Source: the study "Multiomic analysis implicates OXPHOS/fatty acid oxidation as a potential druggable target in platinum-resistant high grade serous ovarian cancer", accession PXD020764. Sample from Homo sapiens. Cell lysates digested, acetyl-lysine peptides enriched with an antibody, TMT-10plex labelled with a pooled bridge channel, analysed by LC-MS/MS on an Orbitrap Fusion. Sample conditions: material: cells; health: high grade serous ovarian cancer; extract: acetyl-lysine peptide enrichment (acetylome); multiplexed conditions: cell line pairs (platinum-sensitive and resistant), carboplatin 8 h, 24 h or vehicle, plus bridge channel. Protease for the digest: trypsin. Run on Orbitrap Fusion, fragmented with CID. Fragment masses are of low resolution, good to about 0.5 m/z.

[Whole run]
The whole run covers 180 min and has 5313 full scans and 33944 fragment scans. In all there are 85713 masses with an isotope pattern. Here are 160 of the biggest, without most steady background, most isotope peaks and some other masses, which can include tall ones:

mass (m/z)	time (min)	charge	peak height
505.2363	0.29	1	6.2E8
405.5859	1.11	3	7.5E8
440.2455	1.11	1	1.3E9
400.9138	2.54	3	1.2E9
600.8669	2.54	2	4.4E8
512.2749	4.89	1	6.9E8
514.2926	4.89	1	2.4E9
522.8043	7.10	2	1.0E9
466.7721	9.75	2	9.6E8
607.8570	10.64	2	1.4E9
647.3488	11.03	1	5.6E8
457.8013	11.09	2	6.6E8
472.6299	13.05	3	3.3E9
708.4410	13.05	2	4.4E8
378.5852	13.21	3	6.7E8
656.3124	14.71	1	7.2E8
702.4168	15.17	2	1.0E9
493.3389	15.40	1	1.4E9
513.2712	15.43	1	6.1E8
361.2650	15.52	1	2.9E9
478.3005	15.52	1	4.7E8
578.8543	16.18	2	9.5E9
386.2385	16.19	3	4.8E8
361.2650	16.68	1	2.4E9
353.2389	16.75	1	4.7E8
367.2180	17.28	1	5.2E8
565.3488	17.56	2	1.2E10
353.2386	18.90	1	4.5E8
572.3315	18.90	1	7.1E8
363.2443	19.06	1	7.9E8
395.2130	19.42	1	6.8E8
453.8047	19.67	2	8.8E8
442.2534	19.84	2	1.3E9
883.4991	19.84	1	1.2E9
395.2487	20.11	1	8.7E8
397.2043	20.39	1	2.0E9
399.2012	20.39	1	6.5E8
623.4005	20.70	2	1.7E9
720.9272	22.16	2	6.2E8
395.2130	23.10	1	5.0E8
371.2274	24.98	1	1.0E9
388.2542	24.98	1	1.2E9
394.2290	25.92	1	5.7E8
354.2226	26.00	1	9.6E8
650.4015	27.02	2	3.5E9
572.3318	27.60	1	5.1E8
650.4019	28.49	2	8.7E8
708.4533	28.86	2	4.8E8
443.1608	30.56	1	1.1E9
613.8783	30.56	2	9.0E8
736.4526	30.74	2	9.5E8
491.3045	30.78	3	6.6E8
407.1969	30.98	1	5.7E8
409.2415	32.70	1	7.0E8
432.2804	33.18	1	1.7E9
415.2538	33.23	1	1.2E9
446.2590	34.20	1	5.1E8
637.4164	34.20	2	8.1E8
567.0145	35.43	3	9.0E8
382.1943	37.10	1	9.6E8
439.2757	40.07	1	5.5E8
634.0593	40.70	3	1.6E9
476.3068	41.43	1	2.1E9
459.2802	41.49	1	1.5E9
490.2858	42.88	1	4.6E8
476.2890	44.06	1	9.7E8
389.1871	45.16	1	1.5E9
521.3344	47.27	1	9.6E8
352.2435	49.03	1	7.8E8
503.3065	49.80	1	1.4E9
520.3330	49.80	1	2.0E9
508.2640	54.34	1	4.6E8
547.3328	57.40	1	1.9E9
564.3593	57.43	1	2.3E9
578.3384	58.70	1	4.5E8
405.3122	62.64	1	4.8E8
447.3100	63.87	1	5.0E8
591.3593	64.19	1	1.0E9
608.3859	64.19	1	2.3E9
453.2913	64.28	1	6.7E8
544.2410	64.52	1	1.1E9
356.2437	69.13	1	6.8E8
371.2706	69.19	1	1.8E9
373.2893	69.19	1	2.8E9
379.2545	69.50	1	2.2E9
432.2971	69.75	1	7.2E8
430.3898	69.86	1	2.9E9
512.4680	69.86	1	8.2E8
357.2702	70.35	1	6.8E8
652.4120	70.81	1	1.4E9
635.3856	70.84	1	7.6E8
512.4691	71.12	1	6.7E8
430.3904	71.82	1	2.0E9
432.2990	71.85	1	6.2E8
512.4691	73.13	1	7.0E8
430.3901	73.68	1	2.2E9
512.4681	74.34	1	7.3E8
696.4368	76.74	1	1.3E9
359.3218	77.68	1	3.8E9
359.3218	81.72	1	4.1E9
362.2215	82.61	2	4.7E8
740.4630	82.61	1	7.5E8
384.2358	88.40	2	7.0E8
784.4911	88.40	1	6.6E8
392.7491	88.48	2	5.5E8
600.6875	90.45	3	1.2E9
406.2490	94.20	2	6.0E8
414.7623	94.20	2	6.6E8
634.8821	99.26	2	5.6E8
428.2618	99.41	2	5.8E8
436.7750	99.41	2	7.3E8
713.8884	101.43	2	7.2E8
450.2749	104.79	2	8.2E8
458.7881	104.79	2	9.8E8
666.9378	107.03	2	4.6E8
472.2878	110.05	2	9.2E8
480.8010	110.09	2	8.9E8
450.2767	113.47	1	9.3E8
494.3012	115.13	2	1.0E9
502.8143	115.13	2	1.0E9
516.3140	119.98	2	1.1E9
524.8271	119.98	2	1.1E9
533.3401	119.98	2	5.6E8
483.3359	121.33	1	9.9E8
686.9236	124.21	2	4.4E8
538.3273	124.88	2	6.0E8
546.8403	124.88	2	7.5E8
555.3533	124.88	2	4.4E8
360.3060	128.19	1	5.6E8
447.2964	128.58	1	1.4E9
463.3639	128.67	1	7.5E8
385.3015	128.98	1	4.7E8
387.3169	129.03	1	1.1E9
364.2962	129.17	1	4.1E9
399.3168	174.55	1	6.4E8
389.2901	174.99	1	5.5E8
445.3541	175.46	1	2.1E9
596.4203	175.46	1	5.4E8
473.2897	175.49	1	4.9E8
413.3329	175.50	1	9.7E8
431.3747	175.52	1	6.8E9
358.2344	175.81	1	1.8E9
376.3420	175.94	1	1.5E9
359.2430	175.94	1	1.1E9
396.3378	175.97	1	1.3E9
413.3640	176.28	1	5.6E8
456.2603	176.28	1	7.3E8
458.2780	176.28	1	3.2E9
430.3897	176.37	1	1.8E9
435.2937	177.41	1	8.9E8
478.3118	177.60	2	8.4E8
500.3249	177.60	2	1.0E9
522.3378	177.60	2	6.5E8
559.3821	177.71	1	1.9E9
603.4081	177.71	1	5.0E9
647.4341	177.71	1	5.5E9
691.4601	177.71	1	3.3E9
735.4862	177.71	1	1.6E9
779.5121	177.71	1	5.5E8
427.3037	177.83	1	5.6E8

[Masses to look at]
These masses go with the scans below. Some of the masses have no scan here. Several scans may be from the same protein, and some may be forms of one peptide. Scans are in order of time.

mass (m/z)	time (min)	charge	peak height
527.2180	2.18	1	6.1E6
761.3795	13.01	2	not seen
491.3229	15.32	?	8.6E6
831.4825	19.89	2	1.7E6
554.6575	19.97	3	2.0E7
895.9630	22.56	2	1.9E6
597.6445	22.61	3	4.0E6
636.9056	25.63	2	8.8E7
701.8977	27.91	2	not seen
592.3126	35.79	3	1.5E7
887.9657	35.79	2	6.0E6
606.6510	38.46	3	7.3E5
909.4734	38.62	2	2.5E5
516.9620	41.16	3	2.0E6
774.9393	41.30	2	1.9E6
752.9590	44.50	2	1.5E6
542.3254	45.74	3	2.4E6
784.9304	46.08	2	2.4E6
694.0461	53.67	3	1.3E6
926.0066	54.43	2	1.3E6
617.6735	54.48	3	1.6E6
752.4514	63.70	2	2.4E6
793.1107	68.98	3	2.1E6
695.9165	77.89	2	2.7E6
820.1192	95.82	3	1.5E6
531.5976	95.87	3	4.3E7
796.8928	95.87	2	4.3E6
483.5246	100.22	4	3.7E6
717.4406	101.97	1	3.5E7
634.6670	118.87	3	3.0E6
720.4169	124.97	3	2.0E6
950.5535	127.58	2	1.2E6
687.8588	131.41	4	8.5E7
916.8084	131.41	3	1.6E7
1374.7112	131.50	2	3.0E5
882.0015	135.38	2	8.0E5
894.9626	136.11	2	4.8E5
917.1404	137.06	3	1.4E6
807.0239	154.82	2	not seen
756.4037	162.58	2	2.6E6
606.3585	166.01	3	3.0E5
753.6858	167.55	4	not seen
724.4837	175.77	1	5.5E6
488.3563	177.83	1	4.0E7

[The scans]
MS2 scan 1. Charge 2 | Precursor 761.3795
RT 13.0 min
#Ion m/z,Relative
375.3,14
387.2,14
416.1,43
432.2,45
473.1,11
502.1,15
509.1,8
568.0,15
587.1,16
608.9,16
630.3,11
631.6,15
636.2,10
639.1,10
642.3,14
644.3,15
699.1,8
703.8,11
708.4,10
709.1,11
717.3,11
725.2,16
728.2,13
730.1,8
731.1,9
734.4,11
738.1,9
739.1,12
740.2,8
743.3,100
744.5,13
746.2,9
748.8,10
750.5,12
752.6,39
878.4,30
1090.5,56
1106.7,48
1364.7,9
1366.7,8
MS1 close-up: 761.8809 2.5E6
Peptide call: (+229.16)-ADGYNQPDSK(+42.01)R
Estimated confidence: 99%
Protein: Heterogeneous nuclear ribonucleoprotein Q (SYNCRIP, O60506) (or a close relative)
What each peak is: y3 +SK(+42.01)R = 432.2; y5 +PD = 644.3; y9 = 1106.7; b2 +(+229.16)-AD = 416.1; b3 +G = 473.1; b4 +Y = 636.2; b5 +N = 750.5; b6 +Q = 878.4; b8 +PD = 1090.5; precursor-H2O++ = 752.6

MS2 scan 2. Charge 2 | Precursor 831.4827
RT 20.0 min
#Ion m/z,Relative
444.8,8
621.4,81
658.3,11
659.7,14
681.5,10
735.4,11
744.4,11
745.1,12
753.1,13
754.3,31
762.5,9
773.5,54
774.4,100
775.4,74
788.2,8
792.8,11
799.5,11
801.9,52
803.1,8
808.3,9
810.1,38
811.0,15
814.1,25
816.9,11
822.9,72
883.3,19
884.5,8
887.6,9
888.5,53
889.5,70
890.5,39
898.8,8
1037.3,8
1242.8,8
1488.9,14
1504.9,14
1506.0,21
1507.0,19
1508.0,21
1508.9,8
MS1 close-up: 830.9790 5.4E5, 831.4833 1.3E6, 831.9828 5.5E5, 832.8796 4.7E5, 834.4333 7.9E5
Peptide call: (+229.16)-AK(+229.16)DDATLSGK(+42.01)R
Estimated confidence: 99%
Protein: 28 kDa heat- and acid-stable phosphoprotein (PDAP1, Q13442)
What each peak is: y7 = 774.4; y8 +D = 889.5; y10++ +K(+229.16)D = 681.5; b2 +(+229.16)-AK(+229.16) = 658.3; b3 +D = 773.5; b4 +D = 888.5; b9++ = 659.7; b10++ +K(+42.01) = 744.4; b8-H2O = 1242.8; precursor-H2O++ = 822.9; y8 13C = 890.5

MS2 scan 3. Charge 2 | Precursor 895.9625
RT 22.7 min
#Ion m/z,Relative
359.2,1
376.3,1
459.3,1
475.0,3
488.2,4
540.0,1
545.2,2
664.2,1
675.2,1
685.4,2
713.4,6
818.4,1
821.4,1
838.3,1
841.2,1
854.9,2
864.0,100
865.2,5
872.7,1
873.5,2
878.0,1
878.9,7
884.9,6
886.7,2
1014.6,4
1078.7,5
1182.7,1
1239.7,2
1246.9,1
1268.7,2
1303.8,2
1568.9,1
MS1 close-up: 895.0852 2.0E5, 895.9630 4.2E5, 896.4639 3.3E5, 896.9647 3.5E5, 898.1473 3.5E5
Peptide call: (+229.16)-EEGPAPC(+57.02)K(+42.01)QM(+15.99)K(+229.16)
Estimated confidence: 90%
Protein: Ribosomal oxygenase 2 (RIOX2, Q8IUF8)
What each peak is: y1 +K(+229.16) = 376.3; y6 = 1078.7; b2 +(+229.16)-EE = 488.2; b5 +GPA = 713.4

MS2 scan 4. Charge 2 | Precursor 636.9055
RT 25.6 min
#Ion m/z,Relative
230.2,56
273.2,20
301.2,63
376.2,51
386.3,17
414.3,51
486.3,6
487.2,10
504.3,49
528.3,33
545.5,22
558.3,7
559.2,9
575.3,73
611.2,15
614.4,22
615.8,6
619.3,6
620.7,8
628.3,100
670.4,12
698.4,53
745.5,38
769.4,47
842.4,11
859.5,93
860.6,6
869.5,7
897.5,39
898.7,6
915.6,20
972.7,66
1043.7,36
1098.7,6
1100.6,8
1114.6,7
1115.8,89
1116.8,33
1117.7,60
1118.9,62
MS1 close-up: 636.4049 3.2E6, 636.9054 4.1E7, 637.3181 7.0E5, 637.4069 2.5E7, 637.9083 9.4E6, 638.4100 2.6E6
Peptide call: (+229.16)-AINK(+42.01)AQK(+229.16)
Estimated confidence: 99%
Protein: Histone H2B type 1-M (H2BC14, Q99879)
What each peak is: y1 +K(+229.16) = 376.2; y2 +Q = 504.3; y3 +A = 575.3; y4 +K(+42.01) = 745.5; y5 +N = 859.5; y6 +I = 972.7; b1 +(+229.16)-A = 301.2; b2 +I = 414.3; b3 +N = 528.3; b4 +K(+42.01) = 698.4; b5 +A = 769.4; b6 +Q = 897.5; y2-H2O = 486.3; y3-NH3 = 558.3; y5-NH3 = 842.4; a1 = 273.2; a2 = 386.3; a4 = 670.4; a6 = 869.5; y2-NH3 or y6++ = 487.2; y5 13C = 860.6; b6 13C = 898.7

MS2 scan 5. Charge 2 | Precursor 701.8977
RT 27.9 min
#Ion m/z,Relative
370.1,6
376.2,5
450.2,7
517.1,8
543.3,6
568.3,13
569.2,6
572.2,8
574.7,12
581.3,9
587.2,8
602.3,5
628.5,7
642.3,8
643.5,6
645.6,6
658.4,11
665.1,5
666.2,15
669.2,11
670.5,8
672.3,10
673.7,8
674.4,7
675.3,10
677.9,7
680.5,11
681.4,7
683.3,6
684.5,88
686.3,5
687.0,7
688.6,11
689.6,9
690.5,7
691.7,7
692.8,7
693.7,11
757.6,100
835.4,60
Peptide call: unassigned

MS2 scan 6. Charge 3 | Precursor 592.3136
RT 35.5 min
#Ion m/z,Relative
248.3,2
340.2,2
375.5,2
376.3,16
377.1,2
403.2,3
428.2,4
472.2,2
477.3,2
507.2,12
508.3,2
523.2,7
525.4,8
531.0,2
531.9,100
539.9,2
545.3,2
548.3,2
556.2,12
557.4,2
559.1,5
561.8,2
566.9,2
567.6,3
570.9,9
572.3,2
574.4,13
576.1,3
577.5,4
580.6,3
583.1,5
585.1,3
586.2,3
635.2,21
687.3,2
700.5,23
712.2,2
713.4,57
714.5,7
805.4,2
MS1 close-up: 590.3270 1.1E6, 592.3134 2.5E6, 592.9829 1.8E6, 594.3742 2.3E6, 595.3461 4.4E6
Peptide call: (+229.16)-EEGPAPC(+57.02)K(+42.01)QMK(+229.16)
Estimated confidence: 99%
Protein: Ribosomal oxygenase 2 (RIOX2, Q8IUF8)
What each peak is: y1 +K(+229.16) = 376.3; y2 +M = 507.2; y4++ +K(+42.01)Q = 403.2; y6++ +PC(+57.02) = 531.9; y7++ +A = 567.6; b3 +(+229.16)-EEG = 545.3; b5 +PA = 713.4; b8++ +PC(+57.02)K(+42.01) = 570.9; b10++ +QM = 700.5; b8-H2O++ = 561.8; b9++ or y3 = 635.2; y1 13C = 377.1; y2 13C = 508.3; b5 13C = 714.5

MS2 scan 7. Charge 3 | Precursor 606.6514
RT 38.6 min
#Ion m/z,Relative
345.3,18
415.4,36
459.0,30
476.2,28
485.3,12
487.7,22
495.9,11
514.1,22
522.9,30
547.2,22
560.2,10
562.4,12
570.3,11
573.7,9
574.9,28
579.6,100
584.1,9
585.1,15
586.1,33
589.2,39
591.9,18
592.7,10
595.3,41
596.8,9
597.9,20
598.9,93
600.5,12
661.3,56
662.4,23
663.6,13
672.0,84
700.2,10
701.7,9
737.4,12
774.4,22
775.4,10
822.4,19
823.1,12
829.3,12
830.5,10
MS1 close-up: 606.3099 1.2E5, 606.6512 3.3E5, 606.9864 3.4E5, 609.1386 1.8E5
Peptide call: (+229.16)-GPTSQESQLNAMK(+42.01)R
Estimated confidence: 99%
Protein: Integrator complex subunit 12 (INTS12, Q96CB8)
What each peak is: y2 +K(+42.01)R = 345.3; y3 +M = 476.2; y4 +A = 547.2; y5 +N = 661.3; y6 +L = 774.4; y9++ +ESQ = 560.2; b3 +(+229.16)-GPT = 485.3; b6 +SQE = 829.3; b7++ +S = 459.0; b8++ +Q = 522.9; b9++ +L = 579.6; b11++ +NA = 672.0; b12++ +M = 737.4; b13++ +K(+42.01) = 822.4; y5 13C = 662.4; y6 13C = 775.4

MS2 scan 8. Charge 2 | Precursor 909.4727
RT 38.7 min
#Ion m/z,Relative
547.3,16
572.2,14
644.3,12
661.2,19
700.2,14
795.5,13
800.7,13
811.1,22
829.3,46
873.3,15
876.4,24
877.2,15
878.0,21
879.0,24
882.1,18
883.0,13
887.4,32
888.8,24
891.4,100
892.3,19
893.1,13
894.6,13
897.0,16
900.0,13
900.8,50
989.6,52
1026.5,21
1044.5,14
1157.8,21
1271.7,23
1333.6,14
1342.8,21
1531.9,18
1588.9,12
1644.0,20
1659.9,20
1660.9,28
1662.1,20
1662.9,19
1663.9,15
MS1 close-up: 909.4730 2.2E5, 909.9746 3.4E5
Peptide call: (+229.16)-GPTSQESQLNAMK(+42.01)R
Estimated confidence: 99%
Protein: Integrator complex subunit 12 (INTS12, Q96CB8)
What each peak is: y4 = 547.3; y8 = 989.6; y11 +SQE = 1333.6; y13 +PT = 1531.9; b4 = 572.2; b6 +QE = 829.3; b8 +SQ = 1044.5; b9 +L = 1157.8; b10 +N = 1271.7; b11 +A = 1342.8; b13 +MK(+42.01) = 1644.0; y5-NH3 = 644.3; b8-H2O = 1026.5; precursor-H2O++ = 900.8

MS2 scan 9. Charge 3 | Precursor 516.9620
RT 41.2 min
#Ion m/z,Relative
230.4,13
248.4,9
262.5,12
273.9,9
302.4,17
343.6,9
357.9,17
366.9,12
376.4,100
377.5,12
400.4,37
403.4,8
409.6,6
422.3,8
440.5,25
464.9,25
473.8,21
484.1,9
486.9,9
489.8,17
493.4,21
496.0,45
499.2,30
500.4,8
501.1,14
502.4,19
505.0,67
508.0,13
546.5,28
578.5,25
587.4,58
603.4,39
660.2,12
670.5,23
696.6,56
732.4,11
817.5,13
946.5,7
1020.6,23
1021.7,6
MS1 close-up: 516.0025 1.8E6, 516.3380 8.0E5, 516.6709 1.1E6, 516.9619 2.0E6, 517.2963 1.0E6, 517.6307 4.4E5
Peptide call: (+229.16)-LPTEM(+15.99)EGK(+42.01)K(+229.16)
Estimated confidence: 99%
Protein: Probable tRNA(His) guanylyltransferase (THG1L, Q9NWX6)
What each peak is: y1 +K(+229.16) = 376.4; y2 +K(+42.01) = 546.5; y2++ = 273.9; y3 +G = 603.4; y3++ = 302.4; y4 +E = 732.4; y4++ = 366.9; y6++ +EM(+15.99) = 505.0; b4 = 670.5; b5 +M(+15.99) = 817.5; b5++ = 409.6; b6 +E = 946.5; b6++ = 473.8; b7++ +G = 502.4; b8++ +K(+42.01) = 587.4; y4-H2O++ = 357.9; y6-H2O++ = 496.0; b2-H2O = 422.3; b5-H2O++ = 400.4; b6-H2O++ = 464.9; b7-H2O++ = 493.4; b8-H2O++ = 578.5; y5++ or b2 = 440.5; y1 13C = 377.5

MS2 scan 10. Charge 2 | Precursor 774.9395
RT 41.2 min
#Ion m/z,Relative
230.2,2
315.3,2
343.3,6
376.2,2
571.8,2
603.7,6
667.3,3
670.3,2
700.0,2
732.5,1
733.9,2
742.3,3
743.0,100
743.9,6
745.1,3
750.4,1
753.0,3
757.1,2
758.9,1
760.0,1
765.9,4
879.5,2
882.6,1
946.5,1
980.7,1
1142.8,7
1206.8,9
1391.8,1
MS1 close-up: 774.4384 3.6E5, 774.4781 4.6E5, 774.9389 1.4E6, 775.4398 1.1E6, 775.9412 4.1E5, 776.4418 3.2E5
Peptide call: (+229.16)-LPTEM(+15.99)EGK(+42.01)K(+229.16)
Estimated confidence: 90%
Protein: Probable tRNA(His) guanylyltransferase (THG1L, Q9NWX6)
What each peak is: y8 = 1206.8; b1 +(+229.16)-L = 343.3; b6 = 946.5; a1 = 315.3; precursor-H2O++ = 765.9

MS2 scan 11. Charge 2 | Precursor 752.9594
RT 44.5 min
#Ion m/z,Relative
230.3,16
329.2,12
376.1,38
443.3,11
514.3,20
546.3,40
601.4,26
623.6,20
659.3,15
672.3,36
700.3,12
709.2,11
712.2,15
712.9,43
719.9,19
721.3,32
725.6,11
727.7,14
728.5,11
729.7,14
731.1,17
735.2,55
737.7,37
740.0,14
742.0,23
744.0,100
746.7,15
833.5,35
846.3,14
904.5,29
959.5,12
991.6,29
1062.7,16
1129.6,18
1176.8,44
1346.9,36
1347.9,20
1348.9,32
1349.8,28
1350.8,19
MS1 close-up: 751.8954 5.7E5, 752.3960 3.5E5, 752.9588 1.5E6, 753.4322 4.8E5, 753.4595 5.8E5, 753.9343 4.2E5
Peptide call: (+229.16)-VNASASSLK(+42.01)K(+229.16)
Estimated confidence: 99%
Protein: Fascin (FSCN1, Q16658)
What each peak is: y1 +K(+229.16) = 376.1; y2 +K(+42.01) = 546.3; y4 +SL = 746.7; y5 +S = 833.5; y6 +A = 904.5; y7 +S = 991.6; y8 +A = 1062.7; y9 +N = 1176.8; b1 +(+229.16)-V = 329.2; b2 +N = 443.3; b3 +A = 514.3; b4 +S = 601.4; b5 +A = 672.3; b7 +SS = 846.3; b8 +L = 959.5; b9 +K(+42.01) = 1129.6; precursor-H2O++ = 744.0

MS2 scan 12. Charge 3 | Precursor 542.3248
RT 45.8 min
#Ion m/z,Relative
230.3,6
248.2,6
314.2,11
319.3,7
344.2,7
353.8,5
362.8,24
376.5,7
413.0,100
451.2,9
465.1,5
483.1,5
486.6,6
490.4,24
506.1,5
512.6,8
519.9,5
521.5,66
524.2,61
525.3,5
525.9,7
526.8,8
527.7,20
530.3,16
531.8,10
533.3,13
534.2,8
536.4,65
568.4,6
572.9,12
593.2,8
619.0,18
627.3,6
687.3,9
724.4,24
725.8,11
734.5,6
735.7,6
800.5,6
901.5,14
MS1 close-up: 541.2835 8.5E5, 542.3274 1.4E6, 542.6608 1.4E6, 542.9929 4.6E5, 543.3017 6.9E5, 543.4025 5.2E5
Peptide call: (+229.16)-MGVK(+42.01)LTPHNK(+229.16)
Estimated confidence: 98%
Protein: Pyrroline-5-carboxylate reductase 1, mitochondrial (PYCR1, P32322)
What each peak is: y2 +NK(+229.16) = 490.4; y3 +H = 627.3; y3++ = 314.2; y4 +P = 724.4; y4++ = 362.8; y5++ +T = 413.0; b4 = 687.3; b4++ = 344.2; b5 +L = 800.5; b6 +T = 901.5; b6++ = 451.2; b8++ +PH = 568.4; precursor-H2O+++ = 536.4

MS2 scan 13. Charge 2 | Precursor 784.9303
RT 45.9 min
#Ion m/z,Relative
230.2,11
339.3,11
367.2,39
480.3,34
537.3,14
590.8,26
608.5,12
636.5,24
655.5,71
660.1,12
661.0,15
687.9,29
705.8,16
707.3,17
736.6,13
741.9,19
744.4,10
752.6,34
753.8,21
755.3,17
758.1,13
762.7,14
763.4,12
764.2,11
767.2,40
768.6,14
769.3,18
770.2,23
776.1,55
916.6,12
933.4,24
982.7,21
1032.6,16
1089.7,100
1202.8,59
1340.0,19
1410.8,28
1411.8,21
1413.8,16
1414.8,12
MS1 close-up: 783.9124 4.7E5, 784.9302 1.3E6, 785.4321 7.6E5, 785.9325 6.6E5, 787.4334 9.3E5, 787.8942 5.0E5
Peptide call: (+229.16)-HIGVC(+57.02)ISVANNR
Estimated confidence: 45%
Other contenders: (+229.16)-HLGVC(+57.02)ISVANNR, 45%
The I/L forms fit the peaks equally well.
Protein: Heterogeneous nuclear ribonucleoprotein Q (SYNCRIP, O60506) (or a close relative)
What each peak is for the first candidate: y8 = 933.4; y9 +V = 1032.6; y10 +G = 1089.7; y11 +I = 1202.8; b1 +(+229.16)-H = 367.2; b2 +I = 480.3; b3 +G = 537.3; b4 +V = 636.5; y8-NH3 = 916.6; a1 = 339.3; a4 = 608.5; a5 = 768.6; precursor-H2O++ = 776.1

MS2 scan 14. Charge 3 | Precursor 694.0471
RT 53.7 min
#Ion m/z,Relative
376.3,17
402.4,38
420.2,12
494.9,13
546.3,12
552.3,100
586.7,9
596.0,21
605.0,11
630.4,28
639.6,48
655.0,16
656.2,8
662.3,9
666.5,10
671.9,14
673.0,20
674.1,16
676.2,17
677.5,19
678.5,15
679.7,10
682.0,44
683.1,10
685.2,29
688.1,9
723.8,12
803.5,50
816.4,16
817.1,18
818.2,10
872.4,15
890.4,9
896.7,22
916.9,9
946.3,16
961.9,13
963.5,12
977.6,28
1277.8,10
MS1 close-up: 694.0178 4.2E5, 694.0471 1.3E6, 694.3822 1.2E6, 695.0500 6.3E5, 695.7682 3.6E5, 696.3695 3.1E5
Peptide call: (+229.16)-RNFELVDSSPC(+57.02)K(+42.01)K(+229.16)
Estimated confidence: 99%
Protein: Serine/threonine-protein kinase greatwall (MASTL, Q96GX5)
What each peak is: y1 +K(+229.16) = 376.3; y2 +K(+42.01) = 546.3; y4 +PC(+57.02) = 803.5; y4++ = 402.4; y5 +S = 890.4; y6 +S = 977.6; b6++ = 494.9; b7++ +D = 552.3; b8++ +S = 596.0; b9 +S = 1277.8; b9++ = 639.6; b3-NH3 or b9-H2O++ = 630.4; b5-NH3 or y5-H2O = 872.4

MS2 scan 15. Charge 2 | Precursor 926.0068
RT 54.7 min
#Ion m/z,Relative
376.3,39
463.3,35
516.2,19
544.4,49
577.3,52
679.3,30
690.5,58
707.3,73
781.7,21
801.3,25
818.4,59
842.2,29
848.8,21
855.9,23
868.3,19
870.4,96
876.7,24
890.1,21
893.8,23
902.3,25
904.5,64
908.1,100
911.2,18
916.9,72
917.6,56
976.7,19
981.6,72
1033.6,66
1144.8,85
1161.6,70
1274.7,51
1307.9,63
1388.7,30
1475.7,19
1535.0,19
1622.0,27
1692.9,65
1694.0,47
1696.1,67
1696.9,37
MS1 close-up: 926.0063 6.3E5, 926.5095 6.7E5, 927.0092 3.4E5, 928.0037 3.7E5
Peptide call: (+229.16)-SGK(+42.01)YYYQLNSK(+229.16)
Estimated confidence: 99%
Protein: E3 SUMO-protein ligase CBX4 (CBX4, O00257)
What each peak is: y1 +K(+229.16) = 376.3; y2 +S = 463.3; y3 +N = 577.3; y4 +L = 690.5; y5 +Q = 818.4; y6 +Y = 981.6; y7 +Y = 1144.8; y8 +Y = 1307.9; y10 +GK(+42.01) = 1535.0; b3 +(+229.16)-SGK(+42.01) = 544.4; b4 +Y = 707.3; b5 +Y = 870.4; b6 +Y = 1033.6; b7 +Q = 1161.6; b8 +L = 1274.7; b9 +N = 1388.7; b10 +S = 1475.7; a3 = 516.2; a4 = 679.3; precursor-H2O++ = 916.9

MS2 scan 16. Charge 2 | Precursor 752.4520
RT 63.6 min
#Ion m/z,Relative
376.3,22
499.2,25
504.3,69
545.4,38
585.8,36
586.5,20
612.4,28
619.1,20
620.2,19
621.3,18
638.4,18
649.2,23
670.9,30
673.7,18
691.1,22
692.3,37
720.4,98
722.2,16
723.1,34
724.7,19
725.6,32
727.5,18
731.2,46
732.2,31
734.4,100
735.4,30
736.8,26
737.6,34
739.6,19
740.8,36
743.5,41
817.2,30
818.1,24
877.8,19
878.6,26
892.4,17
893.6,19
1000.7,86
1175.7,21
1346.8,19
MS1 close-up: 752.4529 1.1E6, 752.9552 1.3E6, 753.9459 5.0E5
Peptide call: (+229.16)-VK(+42.01)LLC(+57.02)DQK(+229.16)
Estimated confidence: 99%
Protein: Nuclear pore complex protein Nup88 (NUP88, Q99567)
What each peak is: y1 +K(+229.16) = 376.3; y2 +Q = 504.3; y3 +D = 619.1; y5 +LC(+57.02) = 892.4; y7 +K(+42.01)L = 1175.7; b2 +(+229.16)-VK(+42.01) = 499.2; b3 +L = 612.4; b4 +L = 725.6; b6 +C(+57.02)D = 1000.7; precursor-H2O++ = 743.5

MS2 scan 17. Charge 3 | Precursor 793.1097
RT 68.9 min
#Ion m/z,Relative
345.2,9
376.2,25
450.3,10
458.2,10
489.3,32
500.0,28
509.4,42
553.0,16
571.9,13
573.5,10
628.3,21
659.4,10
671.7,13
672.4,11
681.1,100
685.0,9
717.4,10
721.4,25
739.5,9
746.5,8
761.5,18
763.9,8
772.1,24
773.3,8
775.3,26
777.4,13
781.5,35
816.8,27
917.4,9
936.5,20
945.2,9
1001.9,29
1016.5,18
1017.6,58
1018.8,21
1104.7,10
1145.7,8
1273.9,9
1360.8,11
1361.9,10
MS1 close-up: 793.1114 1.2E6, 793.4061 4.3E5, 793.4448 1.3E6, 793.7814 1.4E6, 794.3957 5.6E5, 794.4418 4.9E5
Peptide call: (+229.16)-TDTGIVTVEQSPSSSK(+42.01)LK(+229.16)
Estimated confidence: 99%
Protein: Biorientation of chromosomes in cell division protein 1-like 1 (BOD1L1, Q8NFC6)
What each peak is: y1 +K(+229.16) = 376.2; y2 +L = 489.3; y3 +K(+42.01) = 659.4; y4 +S = 746.5; y7 +PSS = 1017.6; y7++ = 509.4; y8 +S = 1104.7; y8++ = 553.0; y12++ = 781.5; b5 = 717.4; b7 +VT = 917.4; b8 +V = 1016.5; b9 +E = 1145.7; b9++ = 573.5; b11 +QS = 1360.8; b11++ = 681.1; b14++ +PSS = 816.8; b16++ +SK(+42.01) = 945.2; b17++ +L = 1001.9; b10-H2O++ = 628.3; b13-H2O++ = 763.9; b16-NH3++ or b16-H2O++ = 936.5; y7 13C = 1018.8; b11 13C = 1361.9

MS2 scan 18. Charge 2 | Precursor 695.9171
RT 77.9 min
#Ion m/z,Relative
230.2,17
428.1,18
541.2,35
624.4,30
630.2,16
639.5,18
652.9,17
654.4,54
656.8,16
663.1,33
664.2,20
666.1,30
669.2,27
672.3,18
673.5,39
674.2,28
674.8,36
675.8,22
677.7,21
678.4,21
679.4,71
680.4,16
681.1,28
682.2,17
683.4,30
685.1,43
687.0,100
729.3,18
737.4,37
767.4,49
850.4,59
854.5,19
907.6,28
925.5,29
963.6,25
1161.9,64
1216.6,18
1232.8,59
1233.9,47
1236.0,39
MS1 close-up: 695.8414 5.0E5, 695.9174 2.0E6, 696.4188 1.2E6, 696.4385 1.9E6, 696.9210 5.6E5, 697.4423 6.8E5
Peptide call: (+229.16)-PTIILSAYQR
Estimated confidence: 99%
Protein: Nuclear pore complex protein Nup88 (NUP88, Q99567)
What each peak is: y5 = 624.4; y6 +L = 737.4; y7 +I = 850.4; y8 +I = 963.6; b2 +(+229.16)-PT = 428.1; b3 +I = 541.2; b4 +I = 654.4; b5 +L = 767.4; b6 +S = 854.5; b7 +A = 925.5; b9 +YQ = 1216.6; b7-H2O = 907.6; precursor-H2O++ = 687.0

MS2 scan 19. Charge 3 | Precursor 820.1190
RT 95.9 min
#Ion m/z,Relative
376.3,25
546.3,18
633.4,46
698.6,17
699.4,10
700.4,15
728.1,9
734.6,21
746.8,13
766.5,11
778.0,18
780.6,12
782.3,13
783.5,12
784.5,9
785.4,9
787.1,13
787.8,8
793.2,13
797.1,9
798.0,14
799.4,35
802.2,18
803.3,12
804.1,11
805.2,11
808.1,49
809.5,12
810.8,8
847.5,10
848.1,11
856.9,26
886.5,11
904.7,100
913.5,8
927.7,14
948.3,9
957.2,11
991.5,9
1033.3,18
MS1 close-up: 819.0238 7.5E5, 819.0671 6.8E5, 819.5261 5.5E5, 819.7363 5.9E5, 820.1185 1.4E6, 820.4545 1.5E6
Peptide call: (+229.16)-DILELGGPEGDAASGTISK(+42.01)K(+229.16)
Estimated confidence: 90%
Protein: DNA methyltransferase 1-associated protein 1 (DMAP1, Q9NPF5)
What each peak is: y1 +K(+229.16) = 376.3; y2 +K(+42.01) = 546.3; y3 +S = 633.4; y5 +TI = 847.5; y6 +G = 904.7; y7 +S = 991.5; y13++ = 766.5; b4 = 700.4; b7 +LGG = 927.7; b13++ = 734.6; b14++ +S = 778.0; b16++ +GT = 856.9; b17++ +I = 913.5; b18++ +S = 957.2; y6-H2O = 886.5; b16-H2O++ = 848.1

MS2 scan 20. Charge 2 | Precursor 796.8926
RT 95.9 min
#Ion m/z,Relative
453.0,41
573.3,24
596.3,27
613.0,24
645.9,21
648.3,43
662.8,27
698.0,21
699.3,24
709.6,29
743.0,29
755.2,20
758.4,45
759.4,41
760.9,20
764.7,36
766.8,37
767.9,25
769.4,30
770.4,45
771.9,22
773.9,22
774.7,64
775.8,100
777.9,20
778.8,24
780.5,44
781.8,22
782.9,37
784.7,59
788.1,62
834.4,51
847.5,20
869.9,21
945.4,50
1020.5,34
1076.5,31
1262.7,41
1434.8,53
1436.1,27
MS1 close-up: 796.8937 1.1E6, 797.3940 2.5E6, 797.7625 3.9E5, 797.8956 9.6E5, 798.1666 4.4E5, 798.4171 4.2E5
Peptide call: (+229.16)-TWMWWHNFR
Estimated confidence: 99%
Protein: Protein arginine N-methyltransferase 5 (PRMT5, O14744)
What each peak is: y4 = 573.3; y6 +WW = 945.4; y7 +M = 1076.5; y8 +W = 1262.7; b3 +(+229.16)-TWM = 648.3; b4 +W = 834.4; b5 +W = 1020.5; precursor-H2O++ = 788.1

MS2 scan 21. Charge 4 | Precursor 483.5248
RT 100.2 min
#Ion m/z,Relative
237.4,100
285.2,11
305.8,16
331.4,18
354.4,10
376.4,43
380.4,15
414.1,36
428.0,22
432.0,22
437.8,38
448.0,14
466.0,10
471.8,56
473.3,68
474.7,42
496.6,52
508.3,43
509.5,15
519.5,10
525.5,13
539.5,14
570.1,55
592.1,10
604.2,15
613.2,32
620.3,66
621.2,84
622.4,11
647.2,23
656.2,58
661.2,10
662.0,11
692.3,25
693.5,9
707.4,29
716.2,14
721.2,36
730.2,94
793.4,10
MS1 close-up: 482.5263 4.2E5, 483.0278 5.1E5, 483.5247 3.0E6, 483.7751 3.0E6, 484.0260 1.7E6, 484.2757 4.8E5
Peptide call: (+229.16)-MFIATFHFPHPK(+229.16)
Estimated confidence: 99%
Protein: Torsin-3A (TOR3A, Q9H497)
What each peak is: y1 +K(+229.16) = 376.4; y2 +P = 473.3; y3++ +H = 305.8; y4 +P = 707.4; y4++ = 354.4; y5++ +F = 428.0; y6++ +H = 496.6; y6+++ = 331.4; y7++ +F = 570.1; y7+++ = 380.4; y8++ +T = 620.3; y8+++ = 414.1; y9++ +A = 656.2; y9+++ = 437.8; b2 +(+229.16)-MF = 508.3; b3 +I = 621.2; b4 +A = 692.3; b5 +T = 793.4; b7++ +FH = 539.5; b8++ +F = 613.2; b9++ +P = 661.2; b10++ +H = 730.2; b11+++ +P = 519.5; b3 13C = 622.4; b4 13C = 693.5

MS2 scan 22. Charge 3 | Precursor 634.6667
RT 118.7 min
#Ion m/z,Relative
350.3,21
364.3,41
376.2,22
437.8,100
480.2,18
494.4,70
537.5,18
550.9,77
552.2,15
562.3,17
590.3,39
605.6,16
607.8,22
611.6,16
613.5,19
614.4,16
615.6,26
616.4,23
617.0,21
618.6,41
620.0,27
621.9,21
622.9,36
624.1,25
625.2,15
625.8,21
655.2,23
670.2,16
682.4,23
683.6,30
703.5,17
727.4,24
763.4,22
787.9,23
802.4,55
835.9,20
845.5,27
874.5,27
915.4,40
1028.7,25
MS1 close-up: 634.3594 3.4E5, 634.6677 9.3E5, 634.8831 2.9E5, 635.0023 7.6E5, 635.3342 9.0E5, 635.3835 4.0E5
Peptide call: (+229.16)-VNFHFILFNNVDGH
Estimated confidence: 99%
Protein: Ubiquitin carboxyl-terminal hydrolase isozyme L1 (UCHL1, P09936)
What each peak is: y6 = 655.2; y7 +F = 802.4; y8 +L = 915.4; b3 +(+229.16)-VNF = 590.3; b4 +H = 727.4; b4++ = 364.3; b5 +F = 874.5; b5++ = 437.8; b6++ +I = 494.4; b7++ +L = 550.9; b12++ = 845.5; a3 = 562.3; b11++ or y13++ = 787.9

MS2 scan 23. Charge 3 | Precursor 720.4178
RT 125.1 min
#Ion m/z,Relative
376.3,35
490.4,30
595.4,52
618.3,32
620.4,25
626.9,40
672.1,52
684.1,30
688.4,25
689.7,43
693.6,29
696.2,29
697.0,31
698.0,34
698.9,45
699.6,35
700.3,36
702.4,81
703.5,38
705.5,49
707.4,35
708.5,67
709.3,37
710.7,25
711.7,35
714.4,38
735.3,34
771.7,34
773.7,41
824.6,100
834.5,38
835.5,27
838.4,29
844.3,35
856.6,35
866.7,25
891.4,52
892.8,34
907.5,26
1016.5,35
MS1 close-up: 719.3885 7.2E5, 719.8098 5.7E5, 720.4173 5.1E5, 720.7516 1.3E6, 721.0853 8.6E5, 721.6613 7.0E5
Peptide call: (+229.16)-VQVLSFLWTHTQNK(+229.16)
Estimated confidence: 90%
Protein: Focadhesin (FOCAD, Q5VW36)
What each peak is: y1 +K(+229.16) = 376.3; y2 +N = 490.4; y3 +Q = 618.3; y5 +HT = 856.6; y9++ = 702.4; b7 = 1016.5; b11++ = 771.7; b13++ +QN = 892.8; y5-H2O = 838.4; y9-H2O++ = 693.6; y13-NH3++ or y13-H2O++ = 907.5; precursor-H2O+++ = 714.4

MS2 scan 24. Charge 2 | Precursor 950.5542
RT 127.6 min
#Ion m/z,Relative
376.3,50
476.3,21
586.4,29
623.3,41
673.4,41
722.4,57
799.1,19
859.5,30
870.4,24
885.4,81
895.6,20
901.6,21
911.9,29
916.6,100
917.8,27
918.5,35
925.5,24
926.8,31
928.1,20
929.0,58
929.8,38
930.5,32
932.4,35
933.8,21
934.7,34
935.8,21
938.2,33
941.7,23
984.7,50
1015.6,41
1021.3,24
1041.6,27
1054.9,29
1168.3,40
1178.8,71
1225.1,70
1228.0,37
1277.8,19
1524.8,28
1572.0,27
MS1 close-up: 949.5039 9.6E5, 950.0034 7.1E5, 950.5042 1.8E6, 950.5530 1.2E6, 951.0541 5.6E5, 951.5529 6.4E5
Peptide call: (+229.16)-VFFVYVGGESPLK(+229.16)
Estimated confidence: 99%
Protein: Protein disulfide-isomerase TMX3 (TMX3, Q96JJ7)
What each peak is: y1 +K(+229.16) = 376.3; y3 +PL = 586.4; y4 +S = 673.4; y6 +GE = 859.5; y7 +G = 916.6; y8 +V = 1015.6; y9 +Y = 1178.8; y10 +V = 1277.8; y12 +FF = 1572.0; b2 +(+229.16)-VF = 476.3; b3 +F = 623.3; b4 +V = 722.4; b5 +Y = 885.4; b6 +V = 984.7; b7 +G = 1041.6; b12 = 1524.8; precursor-H2O++ = 941.7; y7 13C = 917.8

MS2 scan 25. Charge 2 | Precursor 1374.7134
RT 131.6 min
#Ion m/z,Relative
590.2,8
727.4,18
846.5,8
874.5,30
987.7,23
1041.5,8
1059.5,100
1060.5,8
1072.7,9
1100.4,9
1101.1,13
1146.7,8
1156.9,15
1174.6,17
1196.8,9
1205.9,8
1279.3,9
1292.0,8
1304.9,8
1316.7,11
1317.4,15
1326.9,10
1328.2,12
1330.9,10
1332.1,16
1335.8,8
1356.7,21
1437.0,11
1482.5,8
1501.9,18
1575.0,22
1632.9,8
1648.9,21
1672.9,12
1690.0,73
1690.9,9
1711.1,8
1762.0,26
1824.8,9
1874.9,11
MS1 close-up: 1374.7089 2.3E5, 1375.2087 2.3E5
Relative to scan 22, this peptide measures about 846.43 Da heavier. Recurring here: that scan's b3, b4 and b5. Moved by the same mass: scan 22's y6 to 1501.9 (y13 here), y7 to 1648.9 (y14 here), y8 to 1762.0 (y15 here).
Peptide call: (+229.16)-VNFHFILFNNVDGHLYELDGR
Estimated confidence: 90%
Protein: Ubiquitin carboxyl-terminal hydrolase isozyme L1 (UCHL1, P09936)
What each peak is: y9 = 1059.5; y10 +D = 1174.6; y13 +NNV = 1501.9; y14 +F = 1648.9; y15 +L = 1762.0; y16 +I = 1874.9; b3 +(+229.16)-VNF = 590.2; b4 +H = 727.4; b5 +F = 874.5; b6 +I = 987.7; b11 = 1575.0; b12 +D = 1690.0; y9-H2O = 1041.5; b12-NH3 = 1672.9; a5 = 846.5; a7 = 1072.7; y9 13C = 1060.5; b12 13C = 1690.9

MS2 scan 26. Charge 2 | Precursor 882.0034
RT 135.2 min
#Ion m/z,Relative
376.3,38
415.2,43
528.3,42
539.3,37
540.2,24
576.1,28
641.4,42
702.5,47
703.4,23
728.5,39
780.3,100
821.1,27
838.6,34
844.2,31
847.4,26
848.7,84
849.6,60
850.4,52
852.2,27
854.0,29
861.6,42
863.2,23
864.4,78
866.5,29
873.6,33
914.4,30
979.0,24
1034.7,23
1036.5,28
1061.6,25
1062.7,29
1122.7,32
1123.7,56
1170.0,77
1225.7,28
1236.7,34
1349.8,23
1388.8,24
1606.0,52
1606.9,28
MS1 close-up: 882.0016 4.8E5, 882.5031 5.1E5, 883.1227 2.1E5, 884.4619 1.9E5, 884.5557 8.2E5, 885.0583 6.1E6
Peptide call: (+229.16)-GQLLSWFYYK(+229.16)
Estimated confidence: 99%
Protein: Focadhesin (FOCAD, Q5VW36)
What each peak is: y1 +K(+229.16) = 376.3; y2 +Y = 539.3; y3 +Y = 702.5; y6 +SWF = 1122.7; b2 +(+229.16)-GQ = 415.2; b3 +L = 528.3; b4 +L = 641.4; b5 +S = 728.5; b6 +W = 914.4; b7 +F = 1061.6; y3 13C = 703.4

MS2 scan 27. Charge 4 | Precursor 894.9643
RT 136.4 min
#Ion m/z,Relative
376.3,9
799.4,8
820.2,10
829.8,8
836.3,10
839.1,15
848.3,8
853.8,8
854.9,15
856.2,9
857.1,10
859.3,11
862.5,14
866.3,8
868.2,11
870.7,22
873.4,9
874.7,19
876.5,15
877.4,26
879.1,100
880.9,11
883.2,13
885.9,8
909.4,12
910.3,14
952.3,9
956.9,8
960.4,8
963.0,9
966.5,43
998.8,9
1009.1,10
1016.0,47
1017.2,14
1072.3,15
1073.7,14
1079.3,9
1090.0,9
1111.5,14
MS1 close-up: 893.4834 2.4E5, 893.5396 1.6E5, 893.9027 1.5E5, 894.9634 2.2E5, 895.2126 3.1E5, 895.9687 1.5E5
Peptide call: (+229.16)-WQNNLLPSRQFGFIVLTTSAGIM(+15.99)DHEEAR isolated at M+1
Estimated confidence: 80%
Protein: Small ribosomal subunit protein uS8 (RPS15A, P62244), if the peptide is right
What each peak is: y9 = 1073.7; b6 = 998.8; b12++ = 836.3; b13++ +F = 909.4; b14++ +I = 966.5; b15++ +V = 1016.0; b16++ +L = 1072.3

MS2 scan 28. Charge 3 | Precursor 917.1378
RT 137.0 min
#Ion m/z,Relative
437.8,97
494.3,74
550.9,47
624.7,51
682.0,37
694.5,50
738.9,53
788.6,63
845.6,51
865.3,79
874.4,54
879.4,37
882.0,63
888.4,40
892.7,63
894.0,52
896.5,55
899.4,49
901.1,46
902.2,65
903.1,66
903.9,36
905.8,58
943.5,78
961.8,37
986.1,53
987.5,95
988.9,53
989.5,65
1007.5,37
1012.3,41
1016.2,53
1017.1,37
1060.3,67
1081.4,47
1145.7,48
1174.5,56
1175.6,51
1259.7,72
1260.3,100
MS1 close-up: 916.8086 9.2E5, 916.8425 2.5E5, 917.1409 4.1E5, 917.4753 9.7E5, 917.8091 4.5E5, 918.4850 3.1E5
Peptide call: (+229.16)-VNFHFILFN(+0.98)NVDGHLYELDGR
Estimated confidence: 85%
Other contenders: (+229.16)-VNFHFILFNN(+0.98)VDGHLYELDGR, 10%
The peaks do not settle the modification site.
Protein: Ubiquitin carboxyl-terminal hydrolase isozyme L1 (UCHL1, P09936)
What each peak is for the first candidate: y7 = 865.3; y10 +DGH = 1174.5; y12++ +NV = 694.5; y15++ +LFN(+0.98) = 882.0; y17++ +FI = 1012.3; b5++ = 437.8; b6 +I = 987.5; b6++ = 494.3; b9++ +LFN(+0.98) = 682.0; b10++ +N = 738.9; b11++ +V = 788.6; b16++ = 1081.4; b17++ +E = 1145.7; b19++ +LD = 1259.7; b7++ or y14+++ = 550.9; b5 or b13++ = 874.4; y10 13C = 1175.6

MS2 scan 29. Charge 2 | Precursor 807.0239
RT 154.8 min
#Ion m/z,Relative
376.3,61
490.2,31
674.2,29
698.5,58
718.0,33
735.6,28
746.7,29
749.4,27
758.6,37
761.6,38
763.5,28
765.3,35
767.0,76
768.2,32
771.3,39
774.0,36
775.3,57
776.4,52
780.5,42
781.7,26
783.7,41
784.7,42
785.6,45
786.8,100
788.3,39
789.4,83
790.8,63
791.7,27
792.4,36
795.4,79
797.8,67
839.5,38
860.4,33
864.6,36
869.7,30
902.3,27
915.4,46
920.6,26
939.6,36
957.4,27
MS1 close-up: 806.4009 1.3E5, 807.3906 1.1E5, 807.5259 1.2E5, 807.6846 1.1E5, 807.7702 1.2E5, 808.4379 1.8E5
Peptide call: (+229.16)-LELLLQIANK(+229.16)
Estimated confidence: 90%
Protein: Microtubule-actin cross-linking factor 1, isoforms 1/2/3/4/5 (MACF1, Q9UPN3)
What each peak is: y1 +K(+229.16) = 376.3; y2 +N = 490.2; y4 +IA = 674.2; y6 +LQ = 915.4; b4 = 698.5; b6 +LQ = 939.6; precursor-H2O++ = 797.8

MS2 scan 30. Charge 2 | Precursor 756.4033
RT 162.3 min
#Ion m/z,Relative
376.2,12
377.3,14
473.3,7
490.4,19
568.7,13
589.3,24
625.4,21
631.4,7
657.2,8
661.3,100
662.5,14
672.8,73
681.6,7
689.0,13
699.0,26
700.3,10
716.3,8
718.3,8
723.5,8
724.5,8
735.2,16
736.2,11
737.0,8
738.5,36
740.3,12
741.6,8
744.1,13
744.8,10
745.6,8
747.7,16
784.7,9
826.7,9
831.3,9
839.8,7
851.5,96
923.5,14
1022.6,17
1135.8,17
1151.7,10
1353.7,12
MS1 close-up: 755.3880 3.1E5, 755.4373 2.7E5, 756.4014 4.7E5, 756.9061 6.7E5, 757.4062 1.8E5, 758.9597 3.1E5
Peptide call: (+229.16)-FLVFDWNWR
Estimated confidence: 99%
Protein: Protein CMSS1 (CMSS1, Q9BQ75)
What each peak is: y4 = 661.3; y6 +FD = 923.5; y7 +V = 1022.6; y8 +L = 1135.8; y8++ = 568.7; b1 +(+229.16)-F = 377.3; b2 +L = 490.4; b3 +V = 589.3; b5 +FD = 851.5; b7 +WN = 1151.7; b2-NH3 = 473.3; precursor-H2O++ = 747.7

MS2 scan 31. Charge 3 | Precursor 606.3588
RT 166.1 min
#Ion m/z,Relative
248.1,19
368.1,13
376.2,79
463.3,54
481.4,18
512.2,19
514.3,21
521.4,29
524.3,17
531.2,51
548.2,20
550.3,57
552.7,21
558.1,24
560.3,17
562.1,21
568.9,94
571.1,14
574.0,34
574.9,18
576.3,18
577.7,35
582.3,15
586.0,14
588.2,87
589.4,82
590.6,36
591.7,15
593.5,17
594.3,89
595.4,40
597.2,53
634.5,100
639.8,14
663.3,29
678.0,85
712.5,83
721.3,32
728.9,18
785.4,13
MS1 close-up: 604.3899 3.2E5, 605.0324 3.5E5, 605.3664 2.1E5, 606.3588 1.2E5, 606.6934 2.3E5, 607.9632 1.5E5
Peptide call: (+229.16)-FVPFSFSLLSSK(+229.16)
Estimated confidence: 90%
Protein: V-type proton ATPase 116 kDa subunit a 2 (ATP6V0A2, Q9Y487)
What each peak is: y1 +K(+229.16) = 376.2; y2 +S = 463.3; y3 +S = 550.3; y4 +L = 663.3; b7++ = 521.4; b8++ +L = 577.7; b9++ +L = 634.5; b10++ +S = 678.0; b7-H2O++ = 512.2; b8-H2O++ = 568.9; b11++ or y11++ = 721.3

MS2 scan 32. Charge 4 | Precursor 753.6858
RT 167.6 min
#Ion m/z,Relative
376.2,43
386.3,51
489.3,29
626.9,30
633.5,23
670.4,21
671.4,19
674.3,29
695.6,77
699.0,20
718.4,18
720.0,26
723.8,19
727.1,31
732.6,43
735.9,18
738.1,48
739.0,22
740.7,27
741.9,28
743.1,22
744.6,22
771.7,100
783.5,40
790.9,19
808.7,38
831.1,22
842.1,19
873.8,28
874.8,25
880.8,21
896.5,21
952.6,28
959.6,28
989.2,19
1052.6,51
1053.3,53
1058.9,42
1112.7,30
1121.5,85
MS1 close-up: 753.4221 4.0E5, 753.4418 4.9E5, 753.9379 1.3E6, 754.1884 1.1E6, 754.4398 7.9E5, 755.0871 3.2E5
Peptide call: (+229.16)-LGAQALLGAAK(+42.01)MLLHSEQHPGQLK(+229.16)
Estimated confidence: 99%
Protein: Pyrroline-5-carboxylate reductase 1, mitochondrial (PYCR1, P32322)
What each peak is: y1 +K(+229.16) = 376.2; y2 +L = 489.3; y4 +GQ = 674.3; y5++ +P = 386.3; y9++ = 626.9; y10++ +H = 695.6; y12++ +LL = 808.7; y17++ = 1058.9; b5 = 670.4; b6 +L = 783.5; b7 +L = 896.5; b11++ = 633.5; b12++ +M = 699.0; b15++ +LLH = 880.8; b18++ +SEQ = 1052.6; b19++ +H = 1121.5

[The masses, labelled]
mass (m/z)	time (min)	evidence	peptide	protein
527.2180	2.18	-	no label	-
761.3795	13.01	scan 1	(+229.16)-ADGYNQPDSK(+42.01)R	SYNCRIP (or a close relative)
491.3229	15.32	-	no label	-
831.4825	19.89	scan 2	(+229.16)-AK(+229.16)DDATLSGK(+42.01)R	PDAP1
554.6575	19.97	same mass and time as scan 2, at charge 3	(+229.16)-AK(+229.16)DDATLSGK(+42.01)R	PDAP1
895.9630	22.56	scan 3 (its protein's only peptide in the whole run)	(+229.16)-EEGPAPC(+57.02)K(+42.01)QM(+15.99)K(+229.16)	RIOX2 (rests on one peptide)
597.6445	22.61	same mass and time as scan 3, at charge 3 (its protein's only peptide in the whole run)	(+229.16)-EEGPAPC(+57.02)K(+42.01)QM(+15.99)K(+229.16)	RIOX2 (rests on one peptide)
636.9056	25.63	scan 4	(+229.16)-AINK(+42.01)AQK(+229.16)	H2BC14
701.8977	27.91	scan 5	no label	-
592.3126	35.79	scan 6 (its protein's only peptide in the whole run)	(+229.16)-EEGPAPC(+57.02)K(+42.01)QMK(+229.16)	RIOX2 (rests on one peptide)
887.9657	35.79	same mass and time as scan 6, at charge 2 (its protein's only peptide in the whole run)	(+229.16)-EEGPAPC(+57.02)K(+42.01)QMK(+229.16)	RIOX2 (rests on one peptide)
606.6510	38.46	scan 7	(+229.16)-GPTSQESQLNAMK(+42.01)R	INTS12
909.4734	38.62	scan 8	(+229.16)-GPTSQESQLNAMK(+42.01)R	INTS12
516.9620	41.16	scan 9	(+229.16)-LPTEM(+15.99)EGK(+42.01)K(+229.16)	THG1L
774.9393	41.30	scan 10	(+229.16)-LPTEM(+15.99)EGK(+42.01)K(+229.16)	THG1L
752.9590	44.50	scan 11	(+229.16)-VNASASSLK(+42.01)K(+229.16)	FSCN1
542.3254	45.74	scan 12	(+229.16)-MGVK(+42.01)LTPHNK(+229.16)	PYCR1
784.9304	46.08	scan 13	(+229.16)-HIGVC(+57.02)ISVANNR (I or L uncertain)	SYNCRIP (or a close relative)
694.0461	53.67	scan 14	(+229.16)-RNFELVDSSPC(+57.02)K(+42.01)K(+229.16)	MASTL
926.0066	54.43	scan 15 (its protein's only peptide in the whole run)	(+229.16)-SGK(+42.01)YYYQLNSK(+229.16)	CBX4 (rests on one peptide)
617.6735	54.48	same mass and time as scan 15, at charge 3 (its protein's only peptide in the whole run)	(+229.16)-SGK(+42.01)YYYQLNSK(+229.16)	CBX4 (rests on one peptide)
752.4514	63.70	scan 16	(+229.16)-VK(+42.01)LLC(+57.02)DQK(+229.16)	NUP88
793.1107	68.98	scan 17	(+229.16)-TDTGIVTVEQSPSSSK(+42.01)LK(+229.16)	BOD1L1
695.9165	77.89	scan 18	(+229.16)-PTIILSAYQR	NUP88
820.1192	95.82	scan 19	(+229.16)-DILELGGPEGDAASGTISK(+42.01)K(+229.16)	DMAP1
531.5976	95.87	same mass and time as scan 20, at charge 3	(+229.16)-TWMWWHNFR	PRMT5
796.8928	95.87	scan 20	(+229.16)-TWMWWHNFR	PRMT5
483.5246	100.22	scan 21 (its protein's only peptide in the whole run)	(+229.16)-MFIATFHFPHPK(+229.16)	TOR3A (rests on one peptide)
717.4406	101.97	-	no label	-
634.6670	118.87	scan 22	(+229.16)-VNFHFILFNNVDGH	UCHL1
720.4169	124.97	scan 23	(+229.16)-VQVLSFLWTHTQNK(+229.16)	FOCAD
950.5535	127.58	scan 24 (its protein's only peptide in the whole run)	(+229.16)-VFFVYVGGESPLK(+229.16)	TMX3 (rests on one peptide)
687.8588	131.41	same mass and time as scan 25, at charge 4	(+229.16)-VNFHFILFNNVDGHLYELDGR	UCHL1
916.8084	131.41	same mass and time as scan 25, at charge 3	(+229.16)-VNFHFILFNNVDGHLYELDGR	UCHL1
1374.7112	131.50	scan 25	(+229.16)-VNFHFILFNNVDGHLYELDGR	UCHL1
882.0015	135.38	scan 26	(+229.16)-GQLLSWFYYK(+229.16)	FOCAD
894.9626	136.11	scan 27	(+229.16)-WQNNLLPSRQFGFIVLTTSAGIM(+15.99)DHEEAR isolated at M+1 (uncertain)	RPS15A, if the peptide is right
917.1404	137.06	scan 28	(+229.16)-VNFHFILFN(+0.98)NVDGHLYELDGR (site uncertain)	UCHL1
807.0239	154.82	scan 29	(+229.16)-LELLLQIANK(+229.16)	MACF1
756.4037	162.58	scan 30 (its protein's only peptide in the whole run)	(+229.16)-FLVFDWNWR	CMSS1 (rests on one peptide)
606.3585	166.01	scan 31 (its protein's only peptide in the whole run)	(+229.16)-FVPFSFSLLSSK(+229.16)	ATP6V0A2 (rests on one peptide)
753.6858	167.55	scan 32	(+229.16)-LGAQALLGAAK(+42.01)MLLHSEQHPGQLK(+229.16)	PYCR1
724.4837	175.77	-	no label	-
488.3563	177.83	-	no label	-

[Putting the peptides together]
- Scans 1 and 13: 2 peptides of Heterogeneous nuclear ribonucleoprotein Q (SYNCRIP, O60506). These scans cover residues 233-244 and 567-577 of its 623 residues. Each could also come from a close relative.
- Scans 12 and 32: 2 peptides of Pyrroline-5-carboxylate reductase 1, mitochondrial (PYCR1, P32322). These scans cover residues 48-57 and 205-228 of its 319 residues.
- Scans 16 and 18: 2 peptides of Nuclear pore complex protein Nup88 (NUP88, Q99567). These scans cover residues 591-598 and 702-711 of its 741 residues.
- Scans 22, 25 and 28: 2 peptides of Ubiquitin carboxyl-terminal hydrolase isozyme L1 (UCHL1, P09936). These scans cover residues 158-178 of its 223 residues.
- Scans 23 and 26: 2 peptides of Focadhesin (FOCAD, Q5VW36). These scans cover residues 689-702 and 1018-1027 of its 1801 residues.